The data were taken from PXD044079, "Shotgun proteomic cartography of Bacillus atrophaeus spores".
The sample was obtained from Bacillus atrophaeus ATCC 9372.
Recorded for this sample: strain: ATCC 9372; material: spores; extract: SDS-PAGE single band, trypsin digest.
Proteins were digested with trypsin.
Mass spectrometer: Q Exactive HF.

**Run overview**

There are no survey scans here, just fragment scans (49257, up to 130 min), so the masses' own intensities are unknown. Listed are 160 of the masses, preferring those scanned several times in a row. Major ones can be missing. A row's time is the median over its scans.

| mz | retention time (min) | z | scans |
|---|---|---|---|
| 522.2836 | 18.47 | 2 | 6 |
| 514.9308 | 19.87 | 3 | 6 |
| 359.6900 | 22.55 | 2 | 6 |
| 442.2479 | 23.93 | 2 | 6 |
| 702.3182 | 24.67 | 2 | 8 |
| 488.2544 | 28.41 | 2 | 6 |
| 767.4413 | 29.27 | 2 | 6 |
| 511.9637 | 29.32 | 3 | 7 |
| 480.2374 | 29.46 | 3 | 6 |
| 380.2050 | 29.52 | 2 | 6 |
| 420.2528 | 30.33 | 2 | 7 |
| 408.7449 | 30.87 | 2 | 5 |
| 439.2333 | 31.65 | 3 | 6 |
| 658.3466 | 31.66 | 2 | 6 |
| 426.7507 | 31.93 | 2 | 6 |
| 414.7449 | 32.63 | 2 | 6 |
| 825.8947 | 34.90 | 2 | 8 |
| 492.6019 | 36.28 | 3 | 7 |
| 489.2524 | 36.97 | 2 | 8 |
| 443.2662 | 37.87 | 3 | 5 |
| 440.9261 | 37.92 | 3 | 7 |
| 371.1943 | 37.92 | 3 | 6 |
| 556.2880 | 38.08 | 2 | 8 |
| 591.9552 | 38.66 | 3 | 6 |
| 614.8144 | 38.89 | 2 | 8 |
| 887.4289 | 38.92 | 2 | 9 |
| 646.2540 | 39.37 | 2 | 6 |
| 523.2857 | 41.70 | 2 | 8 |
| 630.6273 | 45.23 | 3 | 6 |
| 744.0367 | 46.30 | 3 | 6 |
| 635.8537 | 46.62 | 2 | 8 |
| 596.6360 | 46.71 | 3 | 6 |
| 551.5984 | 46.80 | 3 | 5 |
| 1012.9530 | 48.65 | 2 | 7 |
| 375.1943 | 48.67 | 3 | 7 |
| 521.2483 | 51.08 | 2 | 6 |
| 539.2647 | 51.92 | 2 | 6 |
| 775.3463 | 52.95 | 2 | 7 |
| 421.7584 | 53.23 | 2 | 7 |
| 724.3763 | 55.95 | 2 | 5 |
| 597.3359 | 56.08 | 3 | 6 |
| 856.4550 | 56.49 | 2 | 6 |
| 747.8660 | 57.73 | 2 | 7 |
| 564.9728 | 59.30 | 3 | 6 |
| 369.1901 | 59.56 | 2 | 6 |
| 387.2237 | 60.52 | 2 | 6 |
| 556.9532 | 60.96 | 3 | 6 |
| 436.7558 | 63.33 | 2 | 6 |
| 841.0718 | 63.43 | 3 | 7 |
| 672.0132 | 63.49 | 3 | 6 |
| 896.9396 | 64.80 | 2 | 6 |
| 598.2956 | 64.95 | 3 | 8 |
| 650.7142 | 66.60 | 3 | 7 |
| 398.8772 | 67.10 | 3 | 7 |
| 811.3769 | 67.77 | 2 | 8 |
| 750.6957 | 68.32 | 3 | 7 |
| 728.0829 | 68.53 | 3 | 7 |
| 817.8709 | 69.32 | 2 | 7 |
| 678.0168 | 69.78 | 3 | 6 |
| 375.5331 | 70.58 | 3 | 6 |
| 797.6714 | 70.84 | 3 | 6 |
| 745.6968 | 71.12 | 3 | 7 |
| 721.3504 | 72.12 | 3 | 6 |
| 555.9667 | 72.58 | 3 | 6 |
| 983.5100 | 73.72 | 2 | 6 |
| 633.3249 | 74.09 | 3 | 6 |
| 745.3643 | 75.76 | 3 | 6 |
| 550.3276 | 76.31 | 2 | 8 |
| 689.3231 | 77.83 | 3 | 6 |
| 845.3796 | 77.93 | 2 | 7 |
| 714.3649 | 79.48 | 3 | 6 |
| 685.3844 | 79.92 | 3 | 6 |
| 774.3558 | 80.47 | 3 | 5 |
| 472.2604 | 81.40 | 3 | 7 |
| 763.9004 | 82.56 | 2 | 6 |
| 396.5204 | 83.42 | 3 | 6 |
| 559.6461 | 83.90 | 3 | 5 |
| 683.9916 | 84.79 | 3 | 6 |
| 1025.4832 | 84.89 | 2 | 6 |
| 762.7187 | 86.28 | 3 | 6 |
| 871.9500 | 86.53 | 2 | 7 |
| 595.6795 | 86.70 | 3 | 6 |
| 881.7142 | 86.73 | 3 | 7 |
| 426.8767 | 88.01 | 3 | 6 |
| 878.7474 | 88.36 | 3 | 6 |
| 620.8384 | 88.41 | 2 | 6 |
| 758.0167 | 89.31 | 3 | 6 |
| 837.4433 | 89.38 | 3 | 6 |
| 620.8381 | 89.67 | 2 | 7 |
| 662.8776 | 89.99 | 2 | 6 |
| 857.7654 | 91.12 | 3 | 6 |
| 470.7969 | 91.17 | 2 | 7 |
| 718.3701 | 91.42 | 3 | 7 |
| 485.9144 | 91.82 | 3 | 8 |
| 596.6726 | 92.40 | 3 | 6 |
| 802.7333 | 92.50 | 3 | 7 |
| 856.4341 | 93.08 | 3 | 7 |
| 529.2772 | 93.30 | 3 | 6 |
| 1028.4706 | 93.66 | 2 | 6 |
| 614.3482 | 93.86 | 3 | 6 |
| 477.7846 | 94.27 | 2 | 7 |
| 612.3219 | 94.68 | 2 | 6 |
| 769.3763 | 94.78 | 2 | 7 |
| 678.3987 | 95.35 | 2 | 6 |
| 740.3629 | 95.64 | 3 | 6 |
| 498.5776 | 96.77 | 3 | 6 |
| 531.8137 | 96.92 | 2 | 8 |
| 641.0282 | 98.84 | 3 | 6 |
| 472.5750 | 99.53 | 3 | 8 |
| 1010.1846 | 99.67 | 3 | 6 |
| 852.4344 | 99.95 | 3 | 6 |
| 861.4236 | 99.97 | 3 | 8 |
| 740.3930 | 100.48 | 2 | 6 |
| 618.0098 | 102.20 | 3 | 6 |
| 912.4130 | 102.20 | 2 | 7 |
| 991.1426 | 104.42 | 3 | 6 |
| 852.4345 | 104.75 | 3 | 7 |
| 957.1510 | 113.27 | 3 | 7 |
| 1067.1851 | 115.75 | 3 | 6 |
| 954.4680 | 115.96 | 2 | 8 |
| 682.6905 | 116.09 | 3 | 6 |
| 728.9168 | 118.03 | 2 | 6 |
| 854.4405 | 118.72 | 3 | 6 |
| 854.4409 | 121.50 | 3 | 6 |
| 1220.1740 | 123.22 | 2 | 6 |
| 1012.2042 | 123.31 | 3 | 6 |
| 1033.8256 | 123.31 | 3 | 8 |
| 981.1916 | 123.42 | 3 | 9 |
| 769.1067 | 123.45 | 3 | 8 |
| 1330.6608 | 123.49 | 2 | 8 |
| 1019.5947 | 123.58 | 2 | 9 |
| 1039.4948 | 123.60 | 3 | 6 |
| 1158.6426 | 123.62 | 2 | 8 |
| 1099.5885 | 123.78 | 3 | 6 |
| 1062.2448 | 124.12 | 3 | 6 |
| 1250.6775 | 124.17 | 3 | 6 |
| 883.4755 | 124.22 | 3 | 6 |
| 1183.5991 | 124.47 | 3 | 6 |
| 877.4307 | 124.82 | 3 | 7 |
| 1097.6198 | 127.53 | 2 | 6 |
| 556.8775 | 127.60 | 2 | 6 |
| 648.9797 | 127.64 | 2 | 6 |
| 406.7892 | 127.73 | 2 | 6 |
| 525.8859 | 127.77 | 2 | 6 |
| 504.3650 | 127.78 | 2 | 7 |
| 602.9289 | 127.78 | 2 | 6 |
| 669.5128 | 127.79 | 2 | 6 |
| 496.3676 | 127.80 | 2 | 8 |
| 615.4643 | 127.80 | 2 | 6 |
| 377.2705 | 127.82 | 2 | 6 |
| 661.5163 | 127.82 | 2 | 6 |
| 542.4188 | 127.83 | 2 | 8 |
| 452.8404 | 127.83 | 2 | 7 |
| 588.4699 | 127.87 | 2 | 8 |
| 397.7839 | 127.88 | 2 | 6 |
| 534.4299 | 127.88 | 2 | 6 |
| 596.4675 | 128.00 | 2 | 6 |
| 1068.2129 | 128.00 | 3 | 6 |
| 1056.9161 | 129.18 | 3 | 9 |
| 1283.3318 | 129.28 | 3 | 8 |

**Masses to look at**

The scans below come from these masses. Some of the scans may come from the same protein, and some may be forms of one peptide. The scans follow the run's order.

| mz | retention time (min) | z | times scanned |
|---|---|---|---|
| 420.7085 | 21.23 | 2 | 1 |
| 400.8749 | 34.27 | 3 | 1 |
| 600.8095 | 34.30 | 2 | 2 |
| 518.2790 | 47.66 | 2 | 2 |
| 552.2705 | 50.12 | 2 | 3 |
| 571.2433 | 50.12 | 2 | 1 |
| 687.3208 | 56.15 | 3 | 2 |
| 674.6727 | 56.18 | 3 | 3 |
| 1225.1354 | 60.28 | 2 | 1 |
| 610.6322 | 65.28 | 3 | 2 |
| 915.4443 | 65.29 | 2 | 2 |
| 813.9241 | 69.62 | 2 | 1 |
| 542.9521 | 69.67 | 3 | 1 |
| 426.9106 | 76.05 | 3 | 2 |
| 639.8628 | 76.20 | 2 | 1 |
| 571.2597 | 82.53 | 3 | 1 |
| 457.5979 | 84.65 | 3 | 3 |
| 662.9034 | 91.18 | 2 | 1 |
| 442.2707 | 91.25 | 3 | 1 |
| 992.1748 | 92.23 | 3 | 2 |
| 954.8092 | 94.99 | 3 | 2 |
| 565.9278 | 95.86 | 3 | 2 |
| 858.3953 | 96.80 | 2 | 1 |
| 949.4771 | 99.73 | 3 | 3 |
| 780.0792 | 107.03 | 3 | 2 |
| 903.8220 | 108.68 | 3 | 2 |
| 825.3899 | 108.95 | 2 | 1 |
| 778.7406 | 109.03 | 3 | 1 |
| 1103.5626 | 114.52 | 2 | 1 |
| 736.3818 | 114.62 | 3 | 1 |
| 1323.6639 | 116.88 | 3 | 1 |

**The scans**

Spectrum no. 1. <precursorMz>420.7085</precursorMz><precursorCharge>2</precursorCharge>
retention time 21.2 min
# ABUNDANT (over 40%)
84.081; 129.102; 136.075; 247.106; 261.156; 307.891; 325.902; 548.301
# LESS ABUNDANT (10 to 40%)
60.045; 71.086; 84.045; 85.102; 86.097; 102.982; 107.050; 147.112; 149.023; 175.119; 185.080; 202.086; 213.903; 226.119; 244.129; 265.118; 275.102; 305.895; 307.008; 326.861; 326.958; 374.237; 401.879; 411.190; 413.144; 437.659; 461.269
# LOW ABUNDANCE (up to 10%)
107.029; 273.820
Labelled peaks: y(1) +K 147.112, y(2) +N 261.156, y(3) +L 374.237, y(4) +S 461.269, y(5) +S 548.301, y(1)-H2O 129.102, y(2)-NH3 244.129, b(2)-H2O 275.102, a(2) 265.118, imm. S 60.045, imm. E-H2O 84.045, imm. K-NH3 84.081, imm. L/I 86.097, imm. Y 136.075
Call: EYSSLNK
Estimated confidence: near certain, 99%
From: Spore membrane component (BATR1942_09340, A0ABM5LYI6)

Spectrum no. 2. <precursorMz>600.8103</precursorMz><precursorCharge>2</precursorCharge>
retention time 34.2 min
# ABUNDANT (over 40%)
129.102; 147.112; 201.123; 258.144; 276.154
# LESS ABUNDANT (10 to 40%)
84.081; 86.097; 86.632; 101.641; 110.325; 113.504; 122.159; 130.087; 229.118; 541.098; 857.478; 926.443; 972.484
Labelled peaks: y(1) +K 147.112, y(2) +E 276.154, y(7) 857.478, y(8) +D 972.484, b(2) +DL 229.118, y(1)-H2O 129.102, y(1)-NH3 130.087, y(2)-H2O 258.144, a(2) 201.123, imm. K-NH3 84.081, imm. L/I 86.097
Call: DLDQKPLDEK
Estimated confidence: very likely, 90%
From: Spore membrane component (BATR1942_09340, A0ABM5LYI6)

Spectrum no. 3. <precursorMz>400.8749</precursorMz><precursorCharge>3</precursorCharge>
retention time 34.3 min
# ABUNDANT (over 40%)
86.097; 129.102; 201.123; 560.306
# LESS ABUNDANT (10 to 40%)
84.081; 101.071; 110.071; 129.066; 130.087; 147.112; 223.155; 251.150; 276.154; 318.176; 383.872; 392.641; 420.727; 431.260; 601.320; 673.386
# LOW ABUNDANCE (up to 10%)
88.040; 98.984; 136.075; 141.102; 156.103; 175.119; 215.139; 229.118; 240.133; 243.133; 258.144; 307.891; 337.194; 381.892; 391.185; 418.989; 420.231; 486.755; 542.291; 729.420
The same neutral mass as scan 2, in a different charge state and at about the same time. Recurring here: that scan's b(2), y(1) and y(2).
Labelled peaks: y(1) +K 147.112, y(2) +E 276.154, y(3) +D 391.185, y(5) +PL 601.320, y(6) +K 729.420, y(8)++ +DQ 486.755, b(2) +DL 229.118, y(1)-H2O 129.102, y(1)-NH3 130.087, y(2)-H2O 258.144, y(7)-H2O++ 420.231, y(7)-NH3++ 420.727, a(1) 88.040, a(2) 201.123, imm. K-NH3 84.081, imm. L/I 86.097, imm. Q 101.071
Call: DLDQKPLDEK
Estimated confidence: near certain, 99%
From: Spore membrane component (BATR1942_09340, A0ABM5LYI6)

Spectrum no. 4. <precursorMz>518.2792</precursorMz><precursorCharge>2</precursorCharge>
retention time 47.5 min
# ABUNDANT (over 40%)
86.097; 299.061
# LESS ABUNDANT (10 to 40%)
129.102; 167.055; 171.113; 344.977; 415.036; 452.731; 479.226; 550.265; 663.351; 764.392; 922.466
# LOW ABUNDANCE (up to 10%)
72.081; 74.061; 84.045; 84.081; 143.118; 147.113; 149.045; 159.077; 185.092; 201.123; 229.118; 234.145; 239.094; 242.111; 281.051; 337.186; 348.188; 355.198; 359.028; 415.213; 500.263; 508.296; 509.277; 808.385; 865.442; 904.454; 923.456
Labelled peaks: y(1) +K 147.113, y(2) +S 234.145, y(3) +N 348.188, y(4) +M 479.226, y(5) +A 550.265, y(6) +L 663.351, y(7) +T 764.392, y(8) +T 865.442, y(9) +G 922.466, b(2) +IG 171.113, y(1)-H2O 129.102, y(9)-H2O 904.454, y(9)-H2O++ 452.731, b(4)-H2O 355.198, a(2) 143.118, prec-H2O++ 509.277, internal-GT 159.077, imm. T 74.061, imm. K-NH3 84.081, imm. L/I 86.097
Call: IGTTLAMNSK
Estimated confidence: near certain, 99%
From: Spore membrane component (BATR1942_09340, A0ABM5LYI6)

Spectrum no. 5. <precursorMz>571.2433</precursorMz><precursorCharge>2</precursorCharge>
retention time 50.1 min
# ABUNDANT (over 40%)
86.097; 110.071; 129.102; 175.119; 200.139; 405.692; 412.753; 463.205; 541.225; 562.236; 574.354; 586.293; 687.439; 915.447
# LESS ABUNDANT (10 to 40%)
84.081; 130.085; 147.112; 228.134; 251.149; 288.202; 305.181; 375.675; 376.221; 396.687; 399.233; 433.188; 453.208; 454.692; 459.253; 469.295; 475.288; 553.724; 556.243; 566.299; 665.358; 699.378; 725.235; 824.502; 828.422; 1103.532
Labelled peaks: y(1) +R 175.119, y(2) +L 288.202, y(7)++ 463.205, b(6) 725.235, y(3)-H2O 399.233, y(7)-NH3++ 454.692, prec-H2O++ 562.236, imm. L/I 86.097
Call: SEDIQNELR plus a calcium ion in place of two protons (+37.947 Da), site not determined
Estimated confidence: toss-up, 40%
From: Spore membrane component (BATR1942_09340, A0ABM5LYI6), if the peptide is right

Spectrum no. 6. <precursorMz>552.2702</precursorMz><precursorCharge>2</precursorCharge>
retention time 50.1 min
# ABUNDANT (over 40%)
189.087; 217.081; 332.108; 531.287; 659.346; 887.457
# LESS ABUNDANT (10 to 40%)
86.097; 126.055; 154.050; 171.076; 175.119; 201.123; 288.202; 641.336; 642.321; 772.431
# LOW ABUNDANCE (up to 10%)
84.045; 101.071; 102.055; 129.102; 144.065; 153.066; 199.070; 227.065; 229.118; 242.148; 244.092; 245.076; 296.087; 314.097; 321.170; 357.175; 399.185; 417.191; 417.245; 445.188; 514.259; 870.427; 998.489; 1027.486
Labelled peaks: y(1) +R 175.119, y(2) +L 288.202, y(3) +E 417.245, y(4) +N 531.287, y(5) +Q 659.346, y(6) +I 772.431, y(7) +D 887.457, b(2) +SE 217.081, b(3) +D 332.108, b(4) +I 445.188, y(4)-NH3 514.259, y(5)-H2O 641.336, y(5)-NH3 642.321, y(5)-H2O++ 321.170, y(7)-NH3 870.427, y(8)-H2O 998.489, b(2)-H2O 199.070, b(3)-H2O 314.097, a(2) 189.087, internal-DI-CO 201.123, internal-ED-H2O 227.065, internal-DI 229.118, internal-IQ 242.148, internal-NE 244.092, internal-ED 245.076, internal-DIQ 357.175, imm. E-H2O 84.045, imm. L/I 86.097, imm. Q 101.071, imm. E 102.055
Call: SEDIQNELR
Estimated confidence: near certain, 99%
From: Spore membrane component (BATR1942_09340, A0ABM5LYI6)

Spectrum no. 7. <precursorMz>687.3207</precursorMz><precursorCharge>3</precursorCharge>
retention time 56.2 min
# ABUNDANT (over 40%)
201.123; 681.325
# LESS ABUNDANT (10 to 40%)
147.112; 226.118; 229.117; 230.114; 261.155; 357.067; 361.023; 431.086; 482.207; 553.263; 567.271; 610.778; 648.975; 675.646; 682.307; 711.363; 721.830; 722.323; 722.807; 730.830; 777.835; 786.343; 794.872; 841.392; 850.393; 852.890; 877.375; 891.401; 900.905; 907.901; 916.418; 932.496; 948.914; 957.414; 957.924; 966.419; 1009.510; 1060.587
Against scan 3, this peptide measures about 859.34 Da heavier. Recurring here: scan 3's b(2) and y(1). Moved by the same mass, divided by the ion's charge: that scan's y(8)++ to 916.418 (y(15)++ here).
Labelled peaks: y(1) +K 147.112, y(2) +N 261.155, y(6) 711.363, y(11)++ 682.307, y(12)++ +P 730.830, y(13)++ +K 794.872, y(15)++ +DQ 916.418, y(16)+++ +L 648.975, b(2) +DL 229.117, b(8)++ 482.207, b(10)++ +EK 610.778, b(16)++ 957.414, y(12)-H2O++ 721.830, y(12)-NH3++ 722.323, y(14)-NH3++ 850.393, y(15)-NH3++ 907.901, b(15)-H2O++ 891.401, b(16)-NH3++ 948.914, a(2) 201.123
Call: DLDQKPLDEKEYSSLNK + a calcium ion in place of two protons (+37.947 Da) (site open)
Estimated confidence: very likely, 90%
From: Spore membrane component (BATR1942_09340, A0ABM5LYI6)

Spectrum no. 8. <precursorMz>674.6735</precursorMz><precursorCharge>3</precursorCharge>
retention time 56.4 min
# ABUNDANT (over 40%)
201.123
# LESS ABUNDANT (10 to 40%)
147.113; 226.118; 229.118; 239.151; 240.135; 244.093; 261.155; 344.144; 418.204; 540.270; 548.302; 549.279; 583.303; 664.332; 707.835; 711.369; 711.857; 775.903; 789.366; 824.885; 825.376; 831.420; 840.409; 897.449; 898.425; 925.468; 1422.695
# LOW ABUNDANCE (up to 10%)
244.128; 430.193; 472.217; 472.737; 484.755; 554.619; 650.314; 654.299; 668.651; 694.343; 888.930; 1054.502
Against scan 7, the neutral mass is about 37.94 Da lighter. Shared peaks include scan 7's b(2), y(1), y(2) and y(6). Moved by the same mass, divided by the ion's charge: scan 7's y(12)++ to 711.857, y(13)++ to 775.903, y(15)++ to 897.449.
Labelled peaks: y(1) +K 147.113, y(2) +N 261.155, y(5) +SSL 548.302, y(6) +Y 711.369, y(7) +E 840.409, y(8)++ +K 484.755, y(9)++ +E 549.279, y(12) +PLD 1422.695, y(12)++ 711.857, y(13)++ +K 775.903, y(15)++ +DQ 897.449, b(2) +DL 229.118, b(3) +D 344.144, b(8) 925.468, b(9) +E 1054.502, b(14)++ 824.885, y(2)-NH3 244.128, y(6)-NH3 694.343, y(9)-H2O++ 540.270, y(14)-NH3++ 831.420, y(15)-NH3++ 888.930, a(2) 201.123, internal-DQ 244.093, internal-PLDEK 583.303
Call: DLDQKPLDEKEYSSLNK
Estimated confidence: near certain, 99%
From: Spore membrane component (BATR1942_09340, A0ABM5LYI6)

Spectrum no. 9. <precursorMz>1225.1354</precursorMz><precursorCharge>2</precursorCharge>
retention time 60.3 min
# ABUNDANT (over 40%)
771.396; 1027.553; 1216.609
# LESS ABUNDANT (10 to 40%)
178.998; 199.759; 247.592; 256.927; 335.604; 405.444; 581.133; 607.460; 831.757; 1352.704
Labelled peaks: b(7) 771.396, b(9) +QK 1027.553, b(12) +PLD 1352.704, prec-NH3++ 1216.609
Call: ASIRDLDQKPLDEKEYSSLNK
Estimated confidence: toss-up, 60%
From: Spore membrane component (BATR1942_09340, A0ABM5LYI6), if the peptide is right

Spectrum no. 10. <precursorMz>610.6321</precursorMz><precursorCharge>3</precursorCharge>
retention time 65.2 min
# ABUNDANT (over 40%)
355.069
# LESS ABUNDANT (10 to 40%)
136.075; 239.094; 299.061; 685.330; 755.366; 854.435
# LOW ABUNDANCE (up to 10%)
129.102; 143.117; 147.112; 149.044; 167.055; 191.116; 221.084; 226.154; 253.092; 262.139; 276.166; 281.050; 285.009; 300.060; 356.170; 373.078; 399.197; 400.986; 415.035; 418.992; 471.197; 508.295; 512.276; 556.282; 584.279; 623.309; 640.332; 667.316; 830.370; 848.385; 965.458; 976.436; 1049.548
Labelled peaks: y(1) +K 147.112, y(2) +D 262.139, y(3) +H 399.197, y(4) +L 512.276, y(5) +Q 640.332, y(6) +D 755.366, y(7) +V 854.435, b(3) +AFH 356.170, b(4) +D 471.197, b(5) +L 584.279, b(6) +T 685.330, b(7) +Y 848.385, b(8) +Q 976.436, y(1)-H2O 129.102, y(5)-NH3 623.309, y(8)-NH3 965.458, b(6)-H2O 667.316, b(7)-H2O 830.370, a(2) 191.116, a(5) 556.282, imm. Y 136.075
Call: AFHDLTYQVDQLHDK
Estimated confidence: near certain, 99%
From: Spore membrane component (BATR1942_09340, A0ABM5LYI6)

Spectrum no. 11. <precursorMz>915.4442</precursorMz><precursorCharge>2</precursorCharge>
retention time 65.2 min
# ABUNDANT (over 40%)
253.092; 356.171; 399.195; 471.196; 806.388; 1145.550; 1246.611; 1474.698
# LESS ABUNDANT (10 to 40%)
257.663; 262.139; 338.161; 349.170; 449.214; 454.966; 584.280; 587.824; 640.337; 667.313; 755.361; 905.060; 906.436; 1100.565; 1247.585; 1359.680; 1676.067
Same neutral mass as scan 10, at another charge and at about the same time. Shared peaks include that scan's b(3), b(4), b(5), y(2), y(3), y(5) and y(6).
Labelled peaks: y(2) +DK 262.139, y(3) +H 399.195, y(5) +QL 640.337, y(6) +D 755.361, y(9) +YQV 1145.550, y(10) +T 1246.611, y(11) +L 1359.680, y(12) +D 1474.698, y(13)++ +H 806.388, b(3) +AFH 356.171, b(4) +D 471.196, b(5) +L 584.280, b(3)-H2O 338.161, b(6)-H2O 667.313, prec-H2O++ 906.436, internal-HD 253.092
Call: AFHDLTYQVDQLHDK
Estimated confidence: near certain, 99%
From: Spore membrane component (BATR1942_09340, A0ABM5LYI6)

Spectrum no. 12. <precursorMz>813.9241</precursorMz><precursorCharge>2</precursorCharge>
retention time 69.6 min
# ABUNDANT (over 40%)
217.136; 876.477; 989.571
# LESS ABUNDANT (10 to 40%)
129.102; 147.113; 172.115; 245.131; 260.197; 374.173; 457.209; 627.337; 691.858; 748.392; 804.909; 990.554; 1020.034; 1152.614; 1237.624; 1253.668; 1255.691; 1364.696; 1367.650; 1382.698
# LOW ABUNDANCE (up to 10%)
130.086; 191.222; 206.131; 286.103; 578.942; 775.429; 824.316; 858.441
Labelled peaks: y(1) +K 147.113, y(2) +L 260.197, y(6) 775.429, y(7) +T 876.477, y(8) +I 989.571, y(9) +Y 1152.614, y(10) +T 1253.668, y(10)++ 627.337, y(11) +E 1382.698, y(11)++ 691.858, b(2) +MI 245.131, b(3) +E 374.173, b(11) 1367.650, y(1)-H2O 129.102, y(1)-NH3 130.086, y(11)-H2O 1364.696, b(4)-H2O 457.209, a(2) 217.136, prec-H2O++ 804.909
Call: MIETYITTREELK
Estimated confidence: near certain, 99%
From: Probable GTP-binding protein EngB (engB, A0ABM5LZG4)

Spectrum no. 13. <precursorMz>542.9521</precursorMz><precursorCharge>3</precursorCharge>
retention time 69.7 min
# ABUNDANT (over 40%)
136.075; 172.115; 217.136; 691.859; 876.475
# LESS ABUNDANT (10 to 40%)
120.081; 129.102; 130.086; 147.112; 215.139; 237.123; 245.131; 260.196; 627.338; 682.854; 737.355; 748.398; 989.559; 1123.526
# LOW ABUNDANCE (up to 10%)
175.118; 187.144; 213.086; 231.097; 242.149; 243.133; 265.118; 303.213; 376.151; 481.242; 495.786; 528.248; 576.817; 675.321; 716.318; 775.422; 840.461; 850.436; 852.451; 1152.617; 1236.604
The same neutral mass as scan 12, in a different charge state and at about the same time. Shared peaks include that scan's y(1), y(2), y(6), y(7), y(8), y(9), y(10)++ and y(11)++.
Labelled peaks: y(1) +K 147.112, y(2) +L 260.196, y(6) 775.422, y(7) +T 876.475, y(8) +I 989.559, y(9) +Y 1152.617, y(9)++ 576.817, y(10)++ +T 627.338, y(11)++ +E 691.859, y(12)++ +I 748.398, b(2) +MI 245.131, y(1)-H2O 129.102, y(1)-NH3 130.086, y(11)-H2O++ 682.854, b(11)-H2O++ 675.321, a(2) 217.136, internal-IT-CO 187.144, internal-ET-H2O 213.086, internal-IT 215.139, internal-ET 231.097, internal-TY-CO 237.123, internal-IE 243.133, internal-TY 265.118, imm. Y 136.075
Call: MIETYITTREELK
Estimated confidence: near certain, 99%
From: Probable GTP-binding protein EngB (engB, A0ABM5LZG4)

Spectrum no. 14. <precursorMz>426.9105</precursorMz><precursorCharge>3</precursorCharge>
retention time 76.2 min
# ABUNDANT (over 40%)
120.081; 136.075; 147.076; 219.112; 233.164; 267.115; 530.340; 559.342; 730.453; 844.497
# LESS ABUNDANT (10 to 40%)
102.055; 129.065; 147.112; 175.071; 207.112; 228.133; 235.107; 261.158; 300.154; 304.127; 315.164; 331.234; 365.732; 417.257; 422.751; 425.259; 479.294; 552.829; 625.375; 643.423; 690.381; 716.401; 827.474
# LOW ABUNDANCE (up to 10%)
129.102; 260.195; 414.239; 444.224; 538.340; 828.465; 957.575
Labelled peaks: y(1) +K 147.112, y(3) +NR 417.257, y(4) +I 530.340, y(5) +L 643.423, y(6) +S 730.453, y(6)++ 365.732, y(7) +N 844.497, y(7)++ 422.751, y(8) +I 957.575, y(8)++ 479.294, y(9)++ +F 552.829, b(2) +SS 175.071, y(1)-H2O 129.102, y(7)-NH3 827.474, y(7)-NH3++ 414.239, b(3)-H2O 304.127, a(2) 147.076, internal-SF-CO 207.112, internal-IN 228.133, internal-FI-CO 233.164, internal-SF 235.107, internal-FI 261.158, internal-INS 315.164, imm. F 120.081
Call: SSFINSLINRK
Estimated confidence: near certain, 99%
From: Probable GTP-binding protein EngB (engB, A0ABM5LZG4)

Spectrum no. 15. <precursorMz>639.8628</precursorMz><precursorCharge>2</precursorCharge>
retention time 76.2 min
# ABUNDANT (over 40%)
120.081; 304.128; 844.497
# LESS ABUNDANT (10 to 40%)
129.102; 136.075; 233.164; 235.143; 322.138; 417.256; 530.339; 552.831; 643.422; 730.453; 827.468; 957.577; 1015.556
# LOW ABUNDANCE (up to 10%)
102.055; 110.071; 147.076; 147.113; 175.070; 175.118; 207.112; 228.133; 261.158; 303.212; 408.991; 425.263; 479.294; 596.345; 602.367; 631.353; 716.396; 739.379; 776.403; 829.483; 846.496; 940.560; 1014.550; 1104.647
Same neutral mass as scan 14, at another charge and at about the same time. The peaks in common include scan 14's y(3), y(4), y(5), y(6), y(7), y(8), y(8)++ and y(9)++.
Labelled peaks: y(1) +K 147.113, y(2) +R 303.212, y(3) +N 417.256, y(4) +I 530.339, y(5) +L 643.422, y(6) +S 730.453, y(7) +N 844.497, y(8) +I 957.577, y(8)++ 479.294, y(9) +F 1104.647, y(9)++ 552.831, y(10)++ +S 596.345, b(2) +SS 175.070, b(3) +F 322.138, y(1)-H2O 129.102, y(7)-NH3 827.468, y(8)-NH3 940.560, b(3)-H2O 304.128, a(2) 147.076, prec-NH3++ 631.353, internal-IN 228.133, internal-FI-CO 233.164, internal-FI 261.158, imm. F 120.081
Call: SSFINSLINRK
Estimated confidence: near certain, 99%
From: Probable GTP-binding protein EngB (engB, A0ABM5LZG4)

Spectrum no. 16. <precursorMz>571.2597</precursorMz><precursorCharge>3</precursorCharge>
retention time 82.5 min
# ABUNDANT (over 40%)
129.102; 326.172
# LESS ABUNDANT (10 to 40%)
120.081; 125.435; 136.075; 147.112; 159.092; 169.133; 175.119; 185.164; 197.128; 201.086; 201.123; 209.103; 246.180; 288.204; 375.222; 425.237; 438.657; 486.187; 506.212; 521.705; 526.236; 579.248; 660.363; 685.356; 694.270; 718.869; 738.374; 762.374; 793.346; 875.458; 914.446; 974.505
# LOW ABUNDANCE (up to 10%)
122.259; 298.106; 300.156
Labelled peaks: y(1) +K 147.112, y(5) 685.356, b(2) +HA 209.103, b(6) 579.248, b(7) +D 694.270, b(8) +V 793.346, y(1)-H2O 129.102, imm. F 120.081, imm. Y 136.075
Call: HAPSADDVSM[Oxidation]YDFLK
Estimated confidence: very likely, 90%
From: Probable GTP-binding protein EngB (engB, A0ABM5LZG4)

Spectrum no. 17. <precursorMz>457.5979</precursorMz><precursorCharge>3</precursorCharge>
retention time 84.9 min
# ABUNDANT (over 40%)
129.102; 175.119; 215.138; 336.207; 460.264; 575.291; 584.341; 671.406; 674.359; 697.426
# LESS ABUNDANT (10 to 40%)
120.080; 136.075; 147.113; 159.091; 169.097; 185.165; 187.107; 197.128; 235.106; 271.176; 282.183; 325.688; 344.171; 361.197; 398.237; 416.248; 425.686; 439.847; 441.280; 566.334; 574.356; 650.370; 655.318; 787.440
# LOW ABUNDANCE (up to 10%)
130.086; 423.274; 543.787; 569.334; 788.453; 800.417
Labelled peaks: y(1) +R 175.119, y(2) +W 361.197, y(3) +V 460.264, y(4) +D 575.291, y(5) +V 674.359, y(6) +L 787.440, b(4) 416.248, b(6) +PA 584.341, b(7) +L 697.426, y(2)-NH3 344.171, b(4)-H2O 398.237, b(6)-H2O 566.334, internal-PA 169.097, imm. W 159.091
Call: KSLSPALVDVWR
Estimated confidence: near certain, 99%
From: Spore membrane component (BATR1942_09340, A0ABM5LYI6)

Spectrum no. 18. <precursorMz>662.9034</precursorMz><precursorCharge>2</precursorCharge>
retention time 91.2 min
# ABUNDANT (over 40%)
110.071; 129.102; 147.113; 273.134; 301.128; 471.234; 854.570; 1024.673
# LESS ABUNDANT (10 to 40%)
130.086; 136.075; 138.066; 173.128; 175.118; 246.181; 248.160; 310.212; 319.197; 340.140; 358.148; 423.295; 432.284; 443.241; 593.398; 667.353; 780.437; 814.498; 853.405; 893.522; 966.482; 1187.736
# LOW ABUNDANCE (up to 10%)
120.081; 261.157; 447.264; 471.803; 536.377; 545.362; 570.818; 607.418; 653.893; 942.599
Labelled peaks: y(1) +K 147.113, y(2) +T 248.160, y(3) +A 319.197, y(4) +I 432.284, y(5) +I 545.362, y(8) +PVI 854.570, y(10) +GI 1024.673, y(11) +Y 1187.736, b(2) +HY 301.128, b(3) +G 358.148, b(4) +I 471.234, b(6) +PV 667.353, b(7) +I 780.437, b(8) +I 893.522, b(8)++ 447.264, y(1)-H2O 129.102, y(1)-NH3 130.086, b(3)-H2O 340.140, a(2) 273.134, a(4) 443.241, prec-H2O++ 653.893, internal-IPV 310.212, internal-IPVI 423.295, internal-PVIII 536.377, internal-PVIIIA 607.418, imm. H 110.071, imm. Y 136.075
Call: HYGIPVIIIATK
Estimated confidence: near certain, 99%
From: Probable GTP-binding protein EngB (engB, A0ABM5LZG4)

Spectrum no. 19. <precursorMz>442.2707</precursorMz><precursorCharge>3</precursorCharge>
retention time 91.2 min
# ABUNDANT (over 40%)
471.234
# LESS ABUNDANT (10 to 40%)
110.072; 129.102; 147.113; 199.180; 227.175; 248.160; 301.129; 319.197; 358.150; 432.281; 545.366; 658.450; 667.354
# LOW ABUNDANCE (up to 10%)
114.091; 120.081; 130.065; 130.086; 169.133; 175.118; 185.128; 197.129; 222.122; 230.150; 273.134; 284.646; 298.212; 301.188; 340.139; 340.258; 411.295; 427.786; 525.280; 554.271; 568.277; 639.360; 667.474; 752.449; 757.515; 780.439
The same neutral mass as scan 18, at another charge and at about the same time. Shared peaks include scan 18's b(4), b(6), b(7), y(1), y(2), y(3), y(4) and y(5).
Labelled peaks: y(1) +K 147.113, y(2) +T 248.160, y(3) +A 319.197, y(4) +I 432.281, y(5) +I 545.366, y(6) +I 658.450, y(7) +V 757.515, y(8)++ +P 427.786, b(2) +HY 301.129, b(3) +G 358.150, b(4) +I 471.234, b(5)++ +P 284.646, b(6) +V 667.354, b(7) +I 780.439, y(1)-H2O 129.102, y(1)-NH3 130.086, y(2)-H2O 230.150, y(3)-H2O 301.188, b(3)-H2O 340.139, a(2) 273.134, a(6) 639.360, a(7) 752.449, internal-PV-CO 169.133, internal-IA 185.128, internal-PV 197.129, internal-II-CO 199.180, internal-II 227.175, internal-IIA 298.212, internal-III 340.258, internal-IIIA 411.295, imm. H 110.072
Call: HYGIPVIIIATK
Estimated confidence: near certain, 99%
From: Probable GTP-binding protein EngB (engB, A0ABM5LZG4)

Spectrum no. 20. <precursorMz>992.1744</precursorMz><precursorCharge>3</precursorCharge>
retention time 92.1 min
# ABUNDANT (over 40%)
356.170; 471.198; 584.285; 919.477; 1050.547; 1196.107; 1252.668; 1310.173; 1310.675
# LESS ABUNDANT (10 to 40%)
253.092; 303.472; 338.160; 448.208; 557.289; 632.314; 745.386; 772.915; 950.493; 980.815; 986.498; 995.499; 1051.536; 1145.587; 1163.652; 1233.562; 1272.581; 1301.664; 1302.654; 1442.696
Compared with scan 10, the neutral mass is about 1144.63 Da heavier. The peaks in common include that scan's b(3), b(4) and b(5).
Labelled peaks: y(10) 1050.547, y(11) +I 1163.652, y(17)++ 950.493, y(20)++ +YQV 1145.587, y(21)++ +T 1196.107, y(22)++ +L 1252.668, y(23)++ +D 1310.173, b(3) +AFH 356.170, b(4) +D 471.198, b(5) +L 584.285, y(23)-NH3++ 1301.664, b(3)-H2O 338.160, prec-NH3+++ 986.498, internal-HD 253.092, y(23)++ isotope 1310.675
Call: AFHDLTYQVDQLHDKIGTTLAMNSKK
Estimated confidence: very likely, 90%
From: Spore membrane component (BATR1942_09340, A0ABM5LYI6)

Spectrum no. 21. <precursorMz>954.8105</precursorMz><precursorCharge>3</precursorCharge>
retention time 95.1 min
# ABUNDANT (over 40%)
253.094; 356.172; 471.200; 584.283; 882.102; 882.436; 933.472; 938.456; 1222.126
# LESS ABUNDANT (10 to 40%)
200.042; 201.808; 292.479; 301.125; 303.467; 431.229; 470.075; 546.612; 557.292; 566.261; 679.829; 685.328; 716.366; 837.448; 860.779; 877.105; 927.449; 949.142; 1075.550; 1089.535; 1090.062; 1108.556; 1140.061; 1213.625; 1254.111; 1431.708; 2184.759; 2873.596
Compared with scan 20, the neutral mass is about 112.09 Da lighter. Shared peaks include scan 20's b(3), b(4) and b(5). Shifted by that mass, divided by the ion's charge: that scan's y(10) to 938.456 (y(9) here), y(20)++ to 1089.535 (y(19)++ here), y(21)++ to 1140.061 (y(20)++ here), y(23)++ to 1254.111 (y(22)++ here).
Labelled peaks: y(5) 566.261, y(9) 938.456, y(13)++ 716.366, y(19)++ 1089.535, y(20)++ +T 1140.061, y(22)++ +DL 1254.111, y(23)+++ +H 882.102, b(3) +AFH 356.172, b(4) +D 471.200, b(5) +L 584.283, b(6) +T 685.328, b(12) 1431.708, y(22)-CH4SO++ 1222.126, prec-CH4SO+++ 933.472, prec-NH3+++ 949.142, y(23)+++ isotope 882.436
Call: AFHDLTYQVDQLHDKIGTTLAM[Oxidation]NSK
Estimated confidence: very likely, 90%
From: Spore membrane component (BATR1942_09340, A0ABM5LYI6)

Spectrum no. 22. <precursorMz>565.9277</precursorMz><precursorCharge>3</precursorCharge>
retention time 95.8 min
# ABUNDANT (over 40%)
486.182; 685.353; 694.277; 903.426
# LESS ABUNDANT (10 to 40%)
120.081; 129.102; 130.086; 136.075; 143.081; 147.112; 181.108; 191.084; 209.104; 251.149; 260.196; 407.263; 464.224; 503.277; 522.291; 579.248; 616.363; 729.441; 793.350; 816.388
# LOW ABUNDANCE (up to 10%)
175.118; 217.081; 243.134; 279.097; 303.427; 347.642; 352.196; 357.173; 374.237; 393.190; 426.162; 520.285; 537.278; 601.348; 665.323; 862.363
Against scan 16, this peptide measures about 16.00 Da lighter. The peaks in common include scan 16's b(2), b(6), b(7), b(8), y(1) and y(5).
Labelled peaks: y(1) +K 147.112, y(2) +L 260.196, y(3) +F 407.263, y(4) +D 522.291, y(5) +Y 685.353, y(6) +M 816.388, y(7) +S 903.426, b(2) +HA 209.104, b(4) +PS 393.190, b(5) +A 464.224, b(6) +D 579.248, b(7) +D 694.277, b(7)++ 347.642, b(8) +V 793.350, y(1)-H2O 129.102, y(1)-NH3 130.086, b(9)-H2O 862.363, a(2) 181.108, internal-YD 279.097, internal-YDF 426.162, internal-PSADD 486.182, imm. F 120.081, imm. Y 136.075
Call: HAPSADDVSMYDFLK
Estimated confidence: near certain, 99%
From: Probable GTP-binding protein EngB (engB, A0ABM5LZG4)
Looks chimeric with: LHTPAVTDEIIENLK (3+, m/z 564.98): b(2) 251.149, b(3) 352.196, y(3) 374.237, y(4) 503.277, b(5) 520.285, y(5) 616.363

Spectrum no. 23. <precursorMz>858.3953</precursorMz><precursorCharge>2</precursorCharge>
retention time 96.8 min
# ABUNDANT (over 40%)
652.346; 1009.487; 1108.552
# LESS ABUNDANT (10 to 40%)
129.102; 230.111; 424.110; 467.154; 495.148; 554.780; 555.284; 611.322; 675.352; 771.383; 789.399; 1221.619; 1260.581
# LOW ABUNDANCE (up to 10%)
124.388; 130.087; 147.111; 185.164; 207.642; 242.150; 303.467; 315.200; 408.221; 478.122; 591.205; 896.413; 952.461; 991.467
Labelled peaks: -
Call: unassigned

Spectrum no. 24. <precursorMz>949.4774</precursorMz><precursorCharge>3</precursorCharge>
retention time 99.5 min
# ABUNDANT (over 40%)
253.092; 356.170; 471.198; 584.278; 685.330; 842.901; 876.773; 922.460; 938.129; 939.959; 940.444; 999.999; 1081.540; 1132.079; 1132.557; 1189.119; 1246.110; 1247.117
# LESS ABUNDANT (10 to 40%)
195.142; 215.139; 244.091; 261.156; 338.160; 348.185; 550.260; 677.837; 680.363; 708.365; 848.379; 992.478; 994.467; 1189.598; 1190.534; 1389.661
Compared with scan 21, the neutral mass is about 16.00 Da lighter. Shared peaks include scan 21's b(3), b(4), b(5) and b(6). Moved by the same mass, divided by the ion's charge: that scan's y(5) to 550.260, y(9) to 922.460, y(13)++ to 708.365, y(19)++ to 1081.540, y(20)++ to 1132.079.
Labelled peaks: y(3) +NSK 348.185, y(5) +AM 550.260, y(9) 922.460, y(13)++ 708.365, y(18)++ 999.999, y(19)++ +Y 1081.540, y(20)++ +T 1132.079, y(22)++ +DL 1246.110, y(23)+++ +H 876.773, b(3) +AFH 356.170, b(4) +D 471.198, b(5) +L 584.278, b(6) +T 685.330, b(7) +Y 848.379, b(10) +QVD 1190.534, b(3)-H2O 338.160, internal-LT 215.139, internal-DQ 244.091, internal-HD 253.092
Call: AFHDLTYQVDQLHDKIGTTLAMNSK
Estimated confidence: very likely, 90%
From: Spore membrane component (BATR1942_09340, A0ABM5LYI6)

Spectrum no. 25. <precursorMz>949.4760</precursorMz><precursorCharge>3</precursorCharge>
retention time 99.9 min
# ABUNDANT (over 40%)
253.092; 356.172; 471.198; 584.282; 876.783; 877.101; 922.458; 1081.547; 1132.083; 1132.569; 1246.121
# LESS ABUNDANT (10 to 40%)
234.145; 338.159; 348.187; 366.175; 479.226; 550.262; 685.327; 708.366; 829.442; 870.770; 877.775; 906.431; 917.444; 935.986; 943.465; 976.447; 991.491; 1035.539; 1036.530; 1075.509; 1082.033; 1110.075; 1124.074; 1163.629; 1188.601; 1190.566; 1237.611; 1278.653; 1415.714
The same precursor as scan 24 and at about the same time. Recurring here: that scan's b(6), y(3), y(5), y(9), y(13)++, y(19)++, y(20)++ and y(22)++.
Labelled peaks: y(2) +SK 234.145, y(3) +N 348.187, y(4) +M 479.226, y(5) +A 550.262, y(9) 922.458, y(10) +I 1035.539, y(11) +K 1163.629, y(12) +D 1278.653, y(13) +H 1415.714, y(13)++ 708.366, y(17)++ 935.986, y(19)++ +YQ 1081.547, y(20)++ +T 1132.083, y(21)++ +L 1188.601, y(22)++ +D 1246.121, b(3) +AFH 356.172, b(4) +D 471.198, b(5) +L 584.282, b(6) +T 685.327, b(8) +YQ 976.447, b(9) +V 1075.509, b(10) +D 1190.566, b(15)++ 906.431, b(17)++ +IG 991.491, y(22)-NH3++ 1237.611, b(3)-H2O 338.159, prec-H2O+++ 943.465, internal-HD 253.092, internal-HDL 366.175
Call: AFHDLTYQVDQLHDKIGTTLAMNSK
Estimated confidence: near certain, 99%
From: Spore membrane component (BATR1942_09340, A0ABM5LYI6)

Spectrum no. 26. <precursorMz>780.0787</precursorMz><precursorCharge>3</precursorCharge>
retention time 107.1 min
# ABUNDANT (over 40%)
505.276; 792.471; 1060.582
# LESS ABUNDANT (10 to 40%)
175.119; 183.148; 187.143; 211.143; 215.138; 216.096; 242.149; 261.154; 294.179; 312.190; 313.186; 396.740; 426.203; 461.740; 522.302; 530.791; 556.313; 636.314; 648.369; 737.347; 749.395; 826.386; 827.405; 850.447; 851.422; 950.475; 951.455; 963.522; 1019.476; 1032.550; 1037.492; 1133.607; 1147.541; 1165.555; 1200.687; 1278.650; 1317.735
Labelled peaks: y(2) +NK 261.154, y(4) +PF 505.276, y(5) +M 636.314, y(6) +L 749.395, y(7) +T 850.447, y(8) +L 963.522, y(9) +P 1060.582, y(9)++ 530.791, b(2) +IT 215.138, b(7) 737.347, b(8)++ +N 426.203, b(9) +V 950.475, b(10) +S 1037.492, b(11) +Q 1165.555, b(12) +L 1278.650, b(10)-H2O 1019.476, b(11)-H2O 1147.541, a(2) 187.143, internal-LP-CO 183.148, internal-LP 211.143, internal-SQ 216.096, internal-QL 242.149, internal-PLT-H2O 294.179, internal-PLT 312.190, internal-PLTLM 556.313
Call: ITAEAHNNVSQLPLTLMPFNK
Estimated confidence: near certain, 99%
From: Spore membrane component (BATR1942_09340, A0ABM5LYI6)

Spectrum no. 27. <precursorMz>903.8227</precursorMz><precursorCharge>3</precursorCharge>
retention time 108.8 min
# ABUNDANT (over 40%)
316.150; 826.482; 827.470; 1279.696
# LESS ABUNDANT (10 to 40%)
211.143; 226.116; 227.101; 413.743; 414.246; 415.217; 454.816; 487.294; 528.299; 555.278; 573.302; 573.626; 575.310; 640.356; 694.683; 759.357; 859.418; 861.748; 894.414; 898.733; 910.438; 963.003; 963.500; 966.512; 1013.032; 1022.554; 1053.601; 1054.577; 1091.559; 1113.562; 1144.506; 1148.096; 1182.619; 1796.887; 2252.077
Labelled peaks: y(5) 487.294, y(8) +PEI 826.482, y(8)++ 413.743, y(11) +GGL 1053.601, y(13) +PE 1279.696, y(13)++ 640.356, y(17) 1796.887, y(18)++ +K 963.003, y(21)++ +SAV 1091.559, b(3) +SDI 316.150, b(4) +V 415.217, b(5) +I 528.299, internal-LP 211.143, internal-PE 227.101, y(8)++ isotope 414.246, y(18)++ isotope 963.500
Call: SDIVISAVKPEQYPEGGLPEIALAGR
Estimated confidence: very likely, 90%
From: Probable GTP-binding protein EngB (engB, A0ABM5LZG4)

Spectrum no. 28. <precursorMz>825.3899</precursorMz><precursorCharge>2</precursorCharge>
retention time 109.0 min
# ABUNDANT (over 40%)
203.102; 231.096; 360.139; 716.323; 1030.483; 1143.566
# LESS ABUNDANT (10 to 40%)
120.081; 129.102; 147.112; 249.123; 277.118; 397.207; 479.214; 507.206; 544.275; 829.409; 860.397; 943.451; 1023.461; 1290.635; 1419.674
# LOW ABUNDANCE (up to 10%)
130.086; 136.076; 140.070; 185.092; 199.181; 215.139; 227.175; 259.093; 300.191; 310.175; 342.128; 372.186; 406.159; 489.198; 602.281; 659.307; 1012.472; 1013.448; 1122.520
Labelled peaks: y(1) +K 147.112, y(2) +Y 310.175, y(3) +S 397.207, y(4) +F 544.275, y(5) +D 659.307, y(6) +G 716.323, y(7) +I 829.409, y(8) +N 943.451, y(9) +S 1030.483, y(10) +L 1143.566, y(11) +F 1290.635, y(12) +E 1419.674, b(2) +TE 231.096, b(3) +E 360.139, b(4) +F 507.206, y(1)-H2O 129.102, y(1)-NH3 130.086, y(9)-H2O 1012.472, y(9)-NH3 1013.448, b(3)-H2O 342.128, b(4)-H2O 489.198, b(5)-H2O 602.281, a(2) 203.102, a(4) 479.214, internal-EF-CO 249.123, internal-EE 259.093, internal-EF 277.118, internal-SNIG 372.186, internal-EEF 406.159, imm. F 120.081, imm. Y 136.076
Call: TEEFLSNIGDFSYK
Estimated confidence: near certain, 99%
From: Spore membrane component (BATR1942_09340, A0ABM5LYI6)

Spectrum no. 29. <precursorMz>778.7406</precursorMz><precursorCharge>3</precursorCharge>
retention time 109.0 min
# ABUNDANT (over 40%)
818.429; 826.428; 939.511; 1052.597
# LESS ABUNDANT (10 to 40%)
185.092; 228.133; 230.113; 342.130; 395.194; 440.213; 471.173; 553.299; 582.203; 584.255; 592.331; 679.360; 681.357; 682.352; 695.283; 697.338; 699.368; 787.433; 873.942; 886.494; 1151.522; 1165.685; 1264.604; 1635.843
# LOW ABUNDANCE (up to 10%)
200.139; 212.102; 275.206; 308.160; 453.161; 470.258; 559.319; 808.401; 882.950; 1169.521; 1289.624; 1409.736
Labelled peaks: y(2) +KK 275.206, y(5) +SET 592.331, y(6) +S 679.360, y(7) +F 826.428, y(8) +L 939.511, y(8)++ 470.258, y(9) +I 1052.597, y(10) +L 1165.685, y(12) +DE 1409.736, y(14) +PE 1635.843, y(14)++ 818.429, y(15)++ +E 882.950, b(2) +QT 230.113, b(6) 699.368, b(10) 1169.521, y(15)-H2O++ 873.942, b(2)-H2O 212.102, b(4)-NH3 440.213, b(5)-NH3 553.299, b(6)-H2O 681.357, b(10)-H2O 1151.522, b(11)-H2O 1264.604, internal-LN-CO 200.139, internal-LN 228.133, internal-PED 342.130, internal-EPED 471.173, internal-PEDEL 584.255, internal-PEDELI 697.338
Call: QTLNIEPEDELILFSSETKK
Estimated confidence: near certain, 99%
From: Probable GTP-binding protein EngB (engB, A0ABM5LZG4)

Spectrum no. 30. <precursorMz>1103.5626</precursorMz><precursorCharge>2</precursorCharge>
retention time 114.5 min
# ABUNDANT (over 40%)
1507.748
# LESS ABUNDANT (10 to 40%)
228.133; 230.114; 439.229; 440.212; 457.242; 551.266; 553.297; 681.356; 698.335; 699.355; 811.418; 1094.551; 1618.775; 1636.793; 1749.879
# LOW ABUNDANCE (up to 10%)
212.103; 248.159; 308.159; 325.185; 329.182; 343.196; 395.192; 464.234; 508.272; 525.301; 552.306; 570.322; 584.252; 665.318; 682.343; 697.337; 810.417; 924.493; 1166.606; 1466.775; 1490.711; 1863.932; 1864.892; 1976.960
Compared with scan 29, this peptide measures about 128.09 Da lighter. Shared peaks include scan 29's b(2) and b(6). Moved by the same mass: scan 29's y(5) to 464.234 (y(4) here), y(6) to 551.266 (y(5) here), y(7) to 698.335 (y(6) here), y(8) to 811.418 (y(7) here), y(9) to 924.493 (y(8) here).
Labelled peaks: y(2) +TK 248.159, y(4) +SE 464.234, y(5) +S 551.266, y(6) +F 698.335, y(7) +L 811.418, y(8) +I 924.493, y(13) 1507.748, y(14) +E 1636.793, y(15) +I 1749.879, y(16) +N 1863.932, b(2) +QT 230.114, b(3) +L 343.196, b(4) +N 457.242, b(5) +I 570.322, b(6) +E 699.355, y(12)-NH3++ 697.337, y(13)-NH3 1490.711, y(14)-H2O 1618.775, b(2)-H2O 212.103, b(3)-H2O 325.185, b(4)-H2O 439.229, b(4)-NH3 440.212, b(5)-H2O 552.306, b(5)-NH3 553.297, b(6)-H2O 681.356, b(6)-NH3 682.343, prec-H2O++ 1094.551, internal-LN 228.133, internal-TLN 329.182, internal-PEDEL 584.252
Call: QTLNIEPEDELILFSSETK
Estimated confidence: near certain, 99%
From: Probable GTP-binding protein EngB (engB, A0ABM5LZG4)

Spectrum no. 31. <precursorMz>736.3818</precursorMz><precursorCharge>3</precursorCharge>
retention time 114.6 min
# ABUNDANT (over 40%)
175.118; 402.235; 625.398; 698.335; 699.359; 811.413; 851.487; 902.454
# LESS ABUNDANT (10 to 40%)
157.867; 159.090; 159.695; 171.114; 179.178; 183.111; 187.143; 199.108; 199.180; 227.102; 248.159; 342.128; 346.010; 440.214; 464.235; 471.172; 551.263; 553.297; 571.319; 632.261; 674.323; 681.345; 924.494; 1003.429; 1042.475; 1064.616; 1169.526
Labelled peaks: y(2) +TK 248.159, y(4) +SE 464.235, y(5) +S 551.263, y(6) +F 698.335, y(7) +L 811.413, y(8) +I 924.494, b(6) 699.359, b(10) 1169.526, b(4)-NH3 440.214, b(5)-NH3 553.297, b(6)-H2O 681.345, internal-PED 342.128, internal-EPED 471.172
Call: QTLNIEPEDELILFSSETK as its M+1 isotope
Estimated confidence: very likely, 90%
From: Probable GTP-binding protein EngB (engB, A0ABM5LZG4)

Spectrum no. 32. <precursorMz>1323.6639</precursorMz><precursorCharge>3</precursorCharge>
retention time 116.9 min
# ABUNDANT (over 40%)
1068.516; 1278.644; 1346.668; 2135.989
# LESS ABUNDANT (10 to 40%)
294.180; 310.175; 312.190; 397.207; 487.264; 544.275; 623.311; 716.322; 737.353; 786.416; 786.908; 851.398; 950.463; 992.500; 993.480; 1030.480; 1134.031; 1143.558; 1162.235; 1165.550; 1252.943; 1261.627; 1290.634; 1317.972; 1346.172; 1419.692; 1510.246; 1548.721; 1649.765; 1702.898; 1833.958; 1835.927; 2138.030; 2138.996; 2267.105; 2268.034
Relative to scan 26, the neutral mass is about 1630.76 Da heavier. Shared peaks include that scan's b(7), b(9), b(11) and b(12). Shifted by that mass, divided by the ion's charge: that scan's y(4) to 2135.989 (y(18) here), y(9)++ to 1346.172 (y(23)++ here).
Labelled peaks: y(2) +YK 310.175, y(3) +S 397.207, y(4) +F 544.275, y(6) +GD 716.322, y(9) +SNI 1030.480, y(10) +L 1143.558, y(11) +F 1290.634, y(12) +E 1419.692, y(13) +E 1548.721, y(14) +T 1649.765, y(18) 2135.989, y(18)++ 1068.516, y(19)++ +M 1134.031, y(23)++ 1346.172, y(26)++ +SQL 1510.246, b(6) 623.311, b(7) +N 737.353, b(8) +N 851.398, b(9) +V 950.463, b(11) +SQ 1165.550, b(12) +L 1278.644, b(16) 1702.898, b(17) +M 1833.958, b(12)-NH3 1261.627, b(15)-H2O++ 786.416, b(15)-NH3++ 786.908, prec-NH3+++ 1317.972, internal-PLT-H2O 294.180, internal-PLT 312.190, internal-PFNK 487.264, y(23)++ isotope 1346.668
Call: ITAEAHNNVSQLPLTLMPFNKTEEFLSNIGDFSYK
Estimated confidence: near certain, 99%
From: Spore membrane component (BATR1942_09340, A0ABM5LYI6)

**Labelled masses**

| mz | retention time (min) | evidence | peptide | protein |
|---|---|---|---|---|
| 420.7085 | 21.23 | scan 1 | EYSSLNK | Spore membrane component (A0ABM5LYI6) |
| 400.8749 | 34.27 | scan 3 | DLDQKPLDEK | Spore membrane component (A0ABM5LYI6) |
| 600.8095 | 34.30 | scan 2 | DLDQKPLDEK | Spore membrane component (A0ABM5LYI6) |
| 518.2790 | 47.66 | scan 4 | IGTTLAMNSK | Spore membrane component (A0ABM5LYI6) |
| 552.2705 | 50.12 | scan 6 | SEDIQNELR | Spore membrane component (A0ABM5LYI6) |
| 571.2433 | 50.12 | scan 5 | SEDIQNELR + a calcium ion in place of two protons (+37.947 Da) (site open) (only a guess) | Spore membrane component (A0ABM5LYI6), if the peptide is right |
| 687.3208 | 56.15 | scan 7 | DLDQKPLDEKEYSSLNK with a calcium ion in place of two protons (+37.947 Da); the site is not settled | Spore membrane component (A0ABM5LYI6) |
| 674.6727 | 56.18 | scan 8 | DLDQKPLDEKEYSSLNK | Spore membrane component (A0ABM5LYI6) |
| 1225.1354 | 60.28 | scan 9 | ASIRDLDQKPLDEKEYSSLNK (uncertain) | Spore membrane component (A0ABM5LYI6), if the peptide is right |
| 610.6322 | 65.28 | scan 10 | AFHDLTYQVDQLHDK | Spore membrane component (A0ABM5LYI6) |
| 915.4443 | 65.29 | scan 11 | AFHDLTYQVDQLHDK | Spore membrane component (A0ABM5LYI6) |
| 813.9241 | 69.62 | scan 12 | MIETYITTREELK | engB |
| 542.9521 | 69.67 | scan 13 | MIETYITTREELK | engB |
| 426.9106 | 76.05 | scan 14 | SSFINSLINRK | engB |
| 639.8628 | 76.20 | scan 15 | SSFINSLINRK | engB |
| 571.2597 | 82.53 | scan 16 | HAPSADDVSM[Oxidation]YDFLK | engB |
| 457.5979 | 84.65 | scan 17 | KSLSPALVDVWR | Spore membrane component (A0ABM5LYI6) |
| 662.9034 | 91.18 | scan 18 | HYGIPVIIIATK | engB |
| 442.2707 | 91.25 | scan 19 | HYGIPVIIIATK | engB |
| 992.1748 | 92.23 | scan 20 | AFHDLTYQVDQLHDKIGTTLAMNSKK | Spore membrane component (A0ABM5LYI6) |
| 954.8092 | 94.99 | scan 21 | AFHDLTYQVDQLHDKIGTTLAM[Oxidation]NSK | Spore membrane component (A0ABM5LYI6) |
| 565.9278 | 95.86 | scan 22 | HAPSADDVSMYDFLK | engB |
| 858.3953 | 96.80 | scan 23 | unknown | - |
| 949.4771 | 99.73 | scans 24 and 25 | AFHDLTYQVDQLHDKIGTTLAMNSK | Spore membrane component (A0ABM5LYI6) |
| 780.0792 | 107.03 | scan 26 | ITAEAHNNVSQLPLTLMPFNK | Spore membrane component (A0ABM5LYI6) |
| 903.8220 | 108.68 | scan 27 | SDIVISAVKPEQYPEGGLPEIALAGR | engB |
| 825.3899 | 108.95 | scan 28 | TEEFLSNIGDFSYK | Spore membrane component (A0ABM5LYI6) |
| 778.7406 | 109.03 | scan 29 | QTLNIEPEDELILFSSETKK | engB |
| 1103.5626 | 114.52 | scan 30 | QTLNIEPEDELILFSSETK | engB |
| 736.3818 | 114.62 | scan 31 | QTLNIEPEDELILFSSETK as its M+1 isotope | engB |
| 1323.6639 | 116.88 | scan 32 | ITAEAHNNVSQLPLTLMPFNKTEEFLSNIGDFSYK | Spore membrane component (A0ABM5LYI6) |

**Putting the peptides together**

- Scans 1, 2, 3, 4, 6, 7, 8, 10, 11, 17, 20, 21, 24, 25, 26, 28 and 32: 12 peptides of Spore membrane component (BATR1942_09340, A0ABM5LYI6). These scans cover residues 42-113, 118-134 and 139-147 of its 449 residues. Scans 5 and 9 may belong here too.
- Scans 12, 13, 14, 15, 16, 18, 19, 22, 27, 29, 30 and 31: 7 peptides of Probable GTP-binding protein EngB (engB, A0ABM5LZG4). These scans cover residues 6-31, 37-47, 95-107, 117-143 and 161-180 of its 195 residues.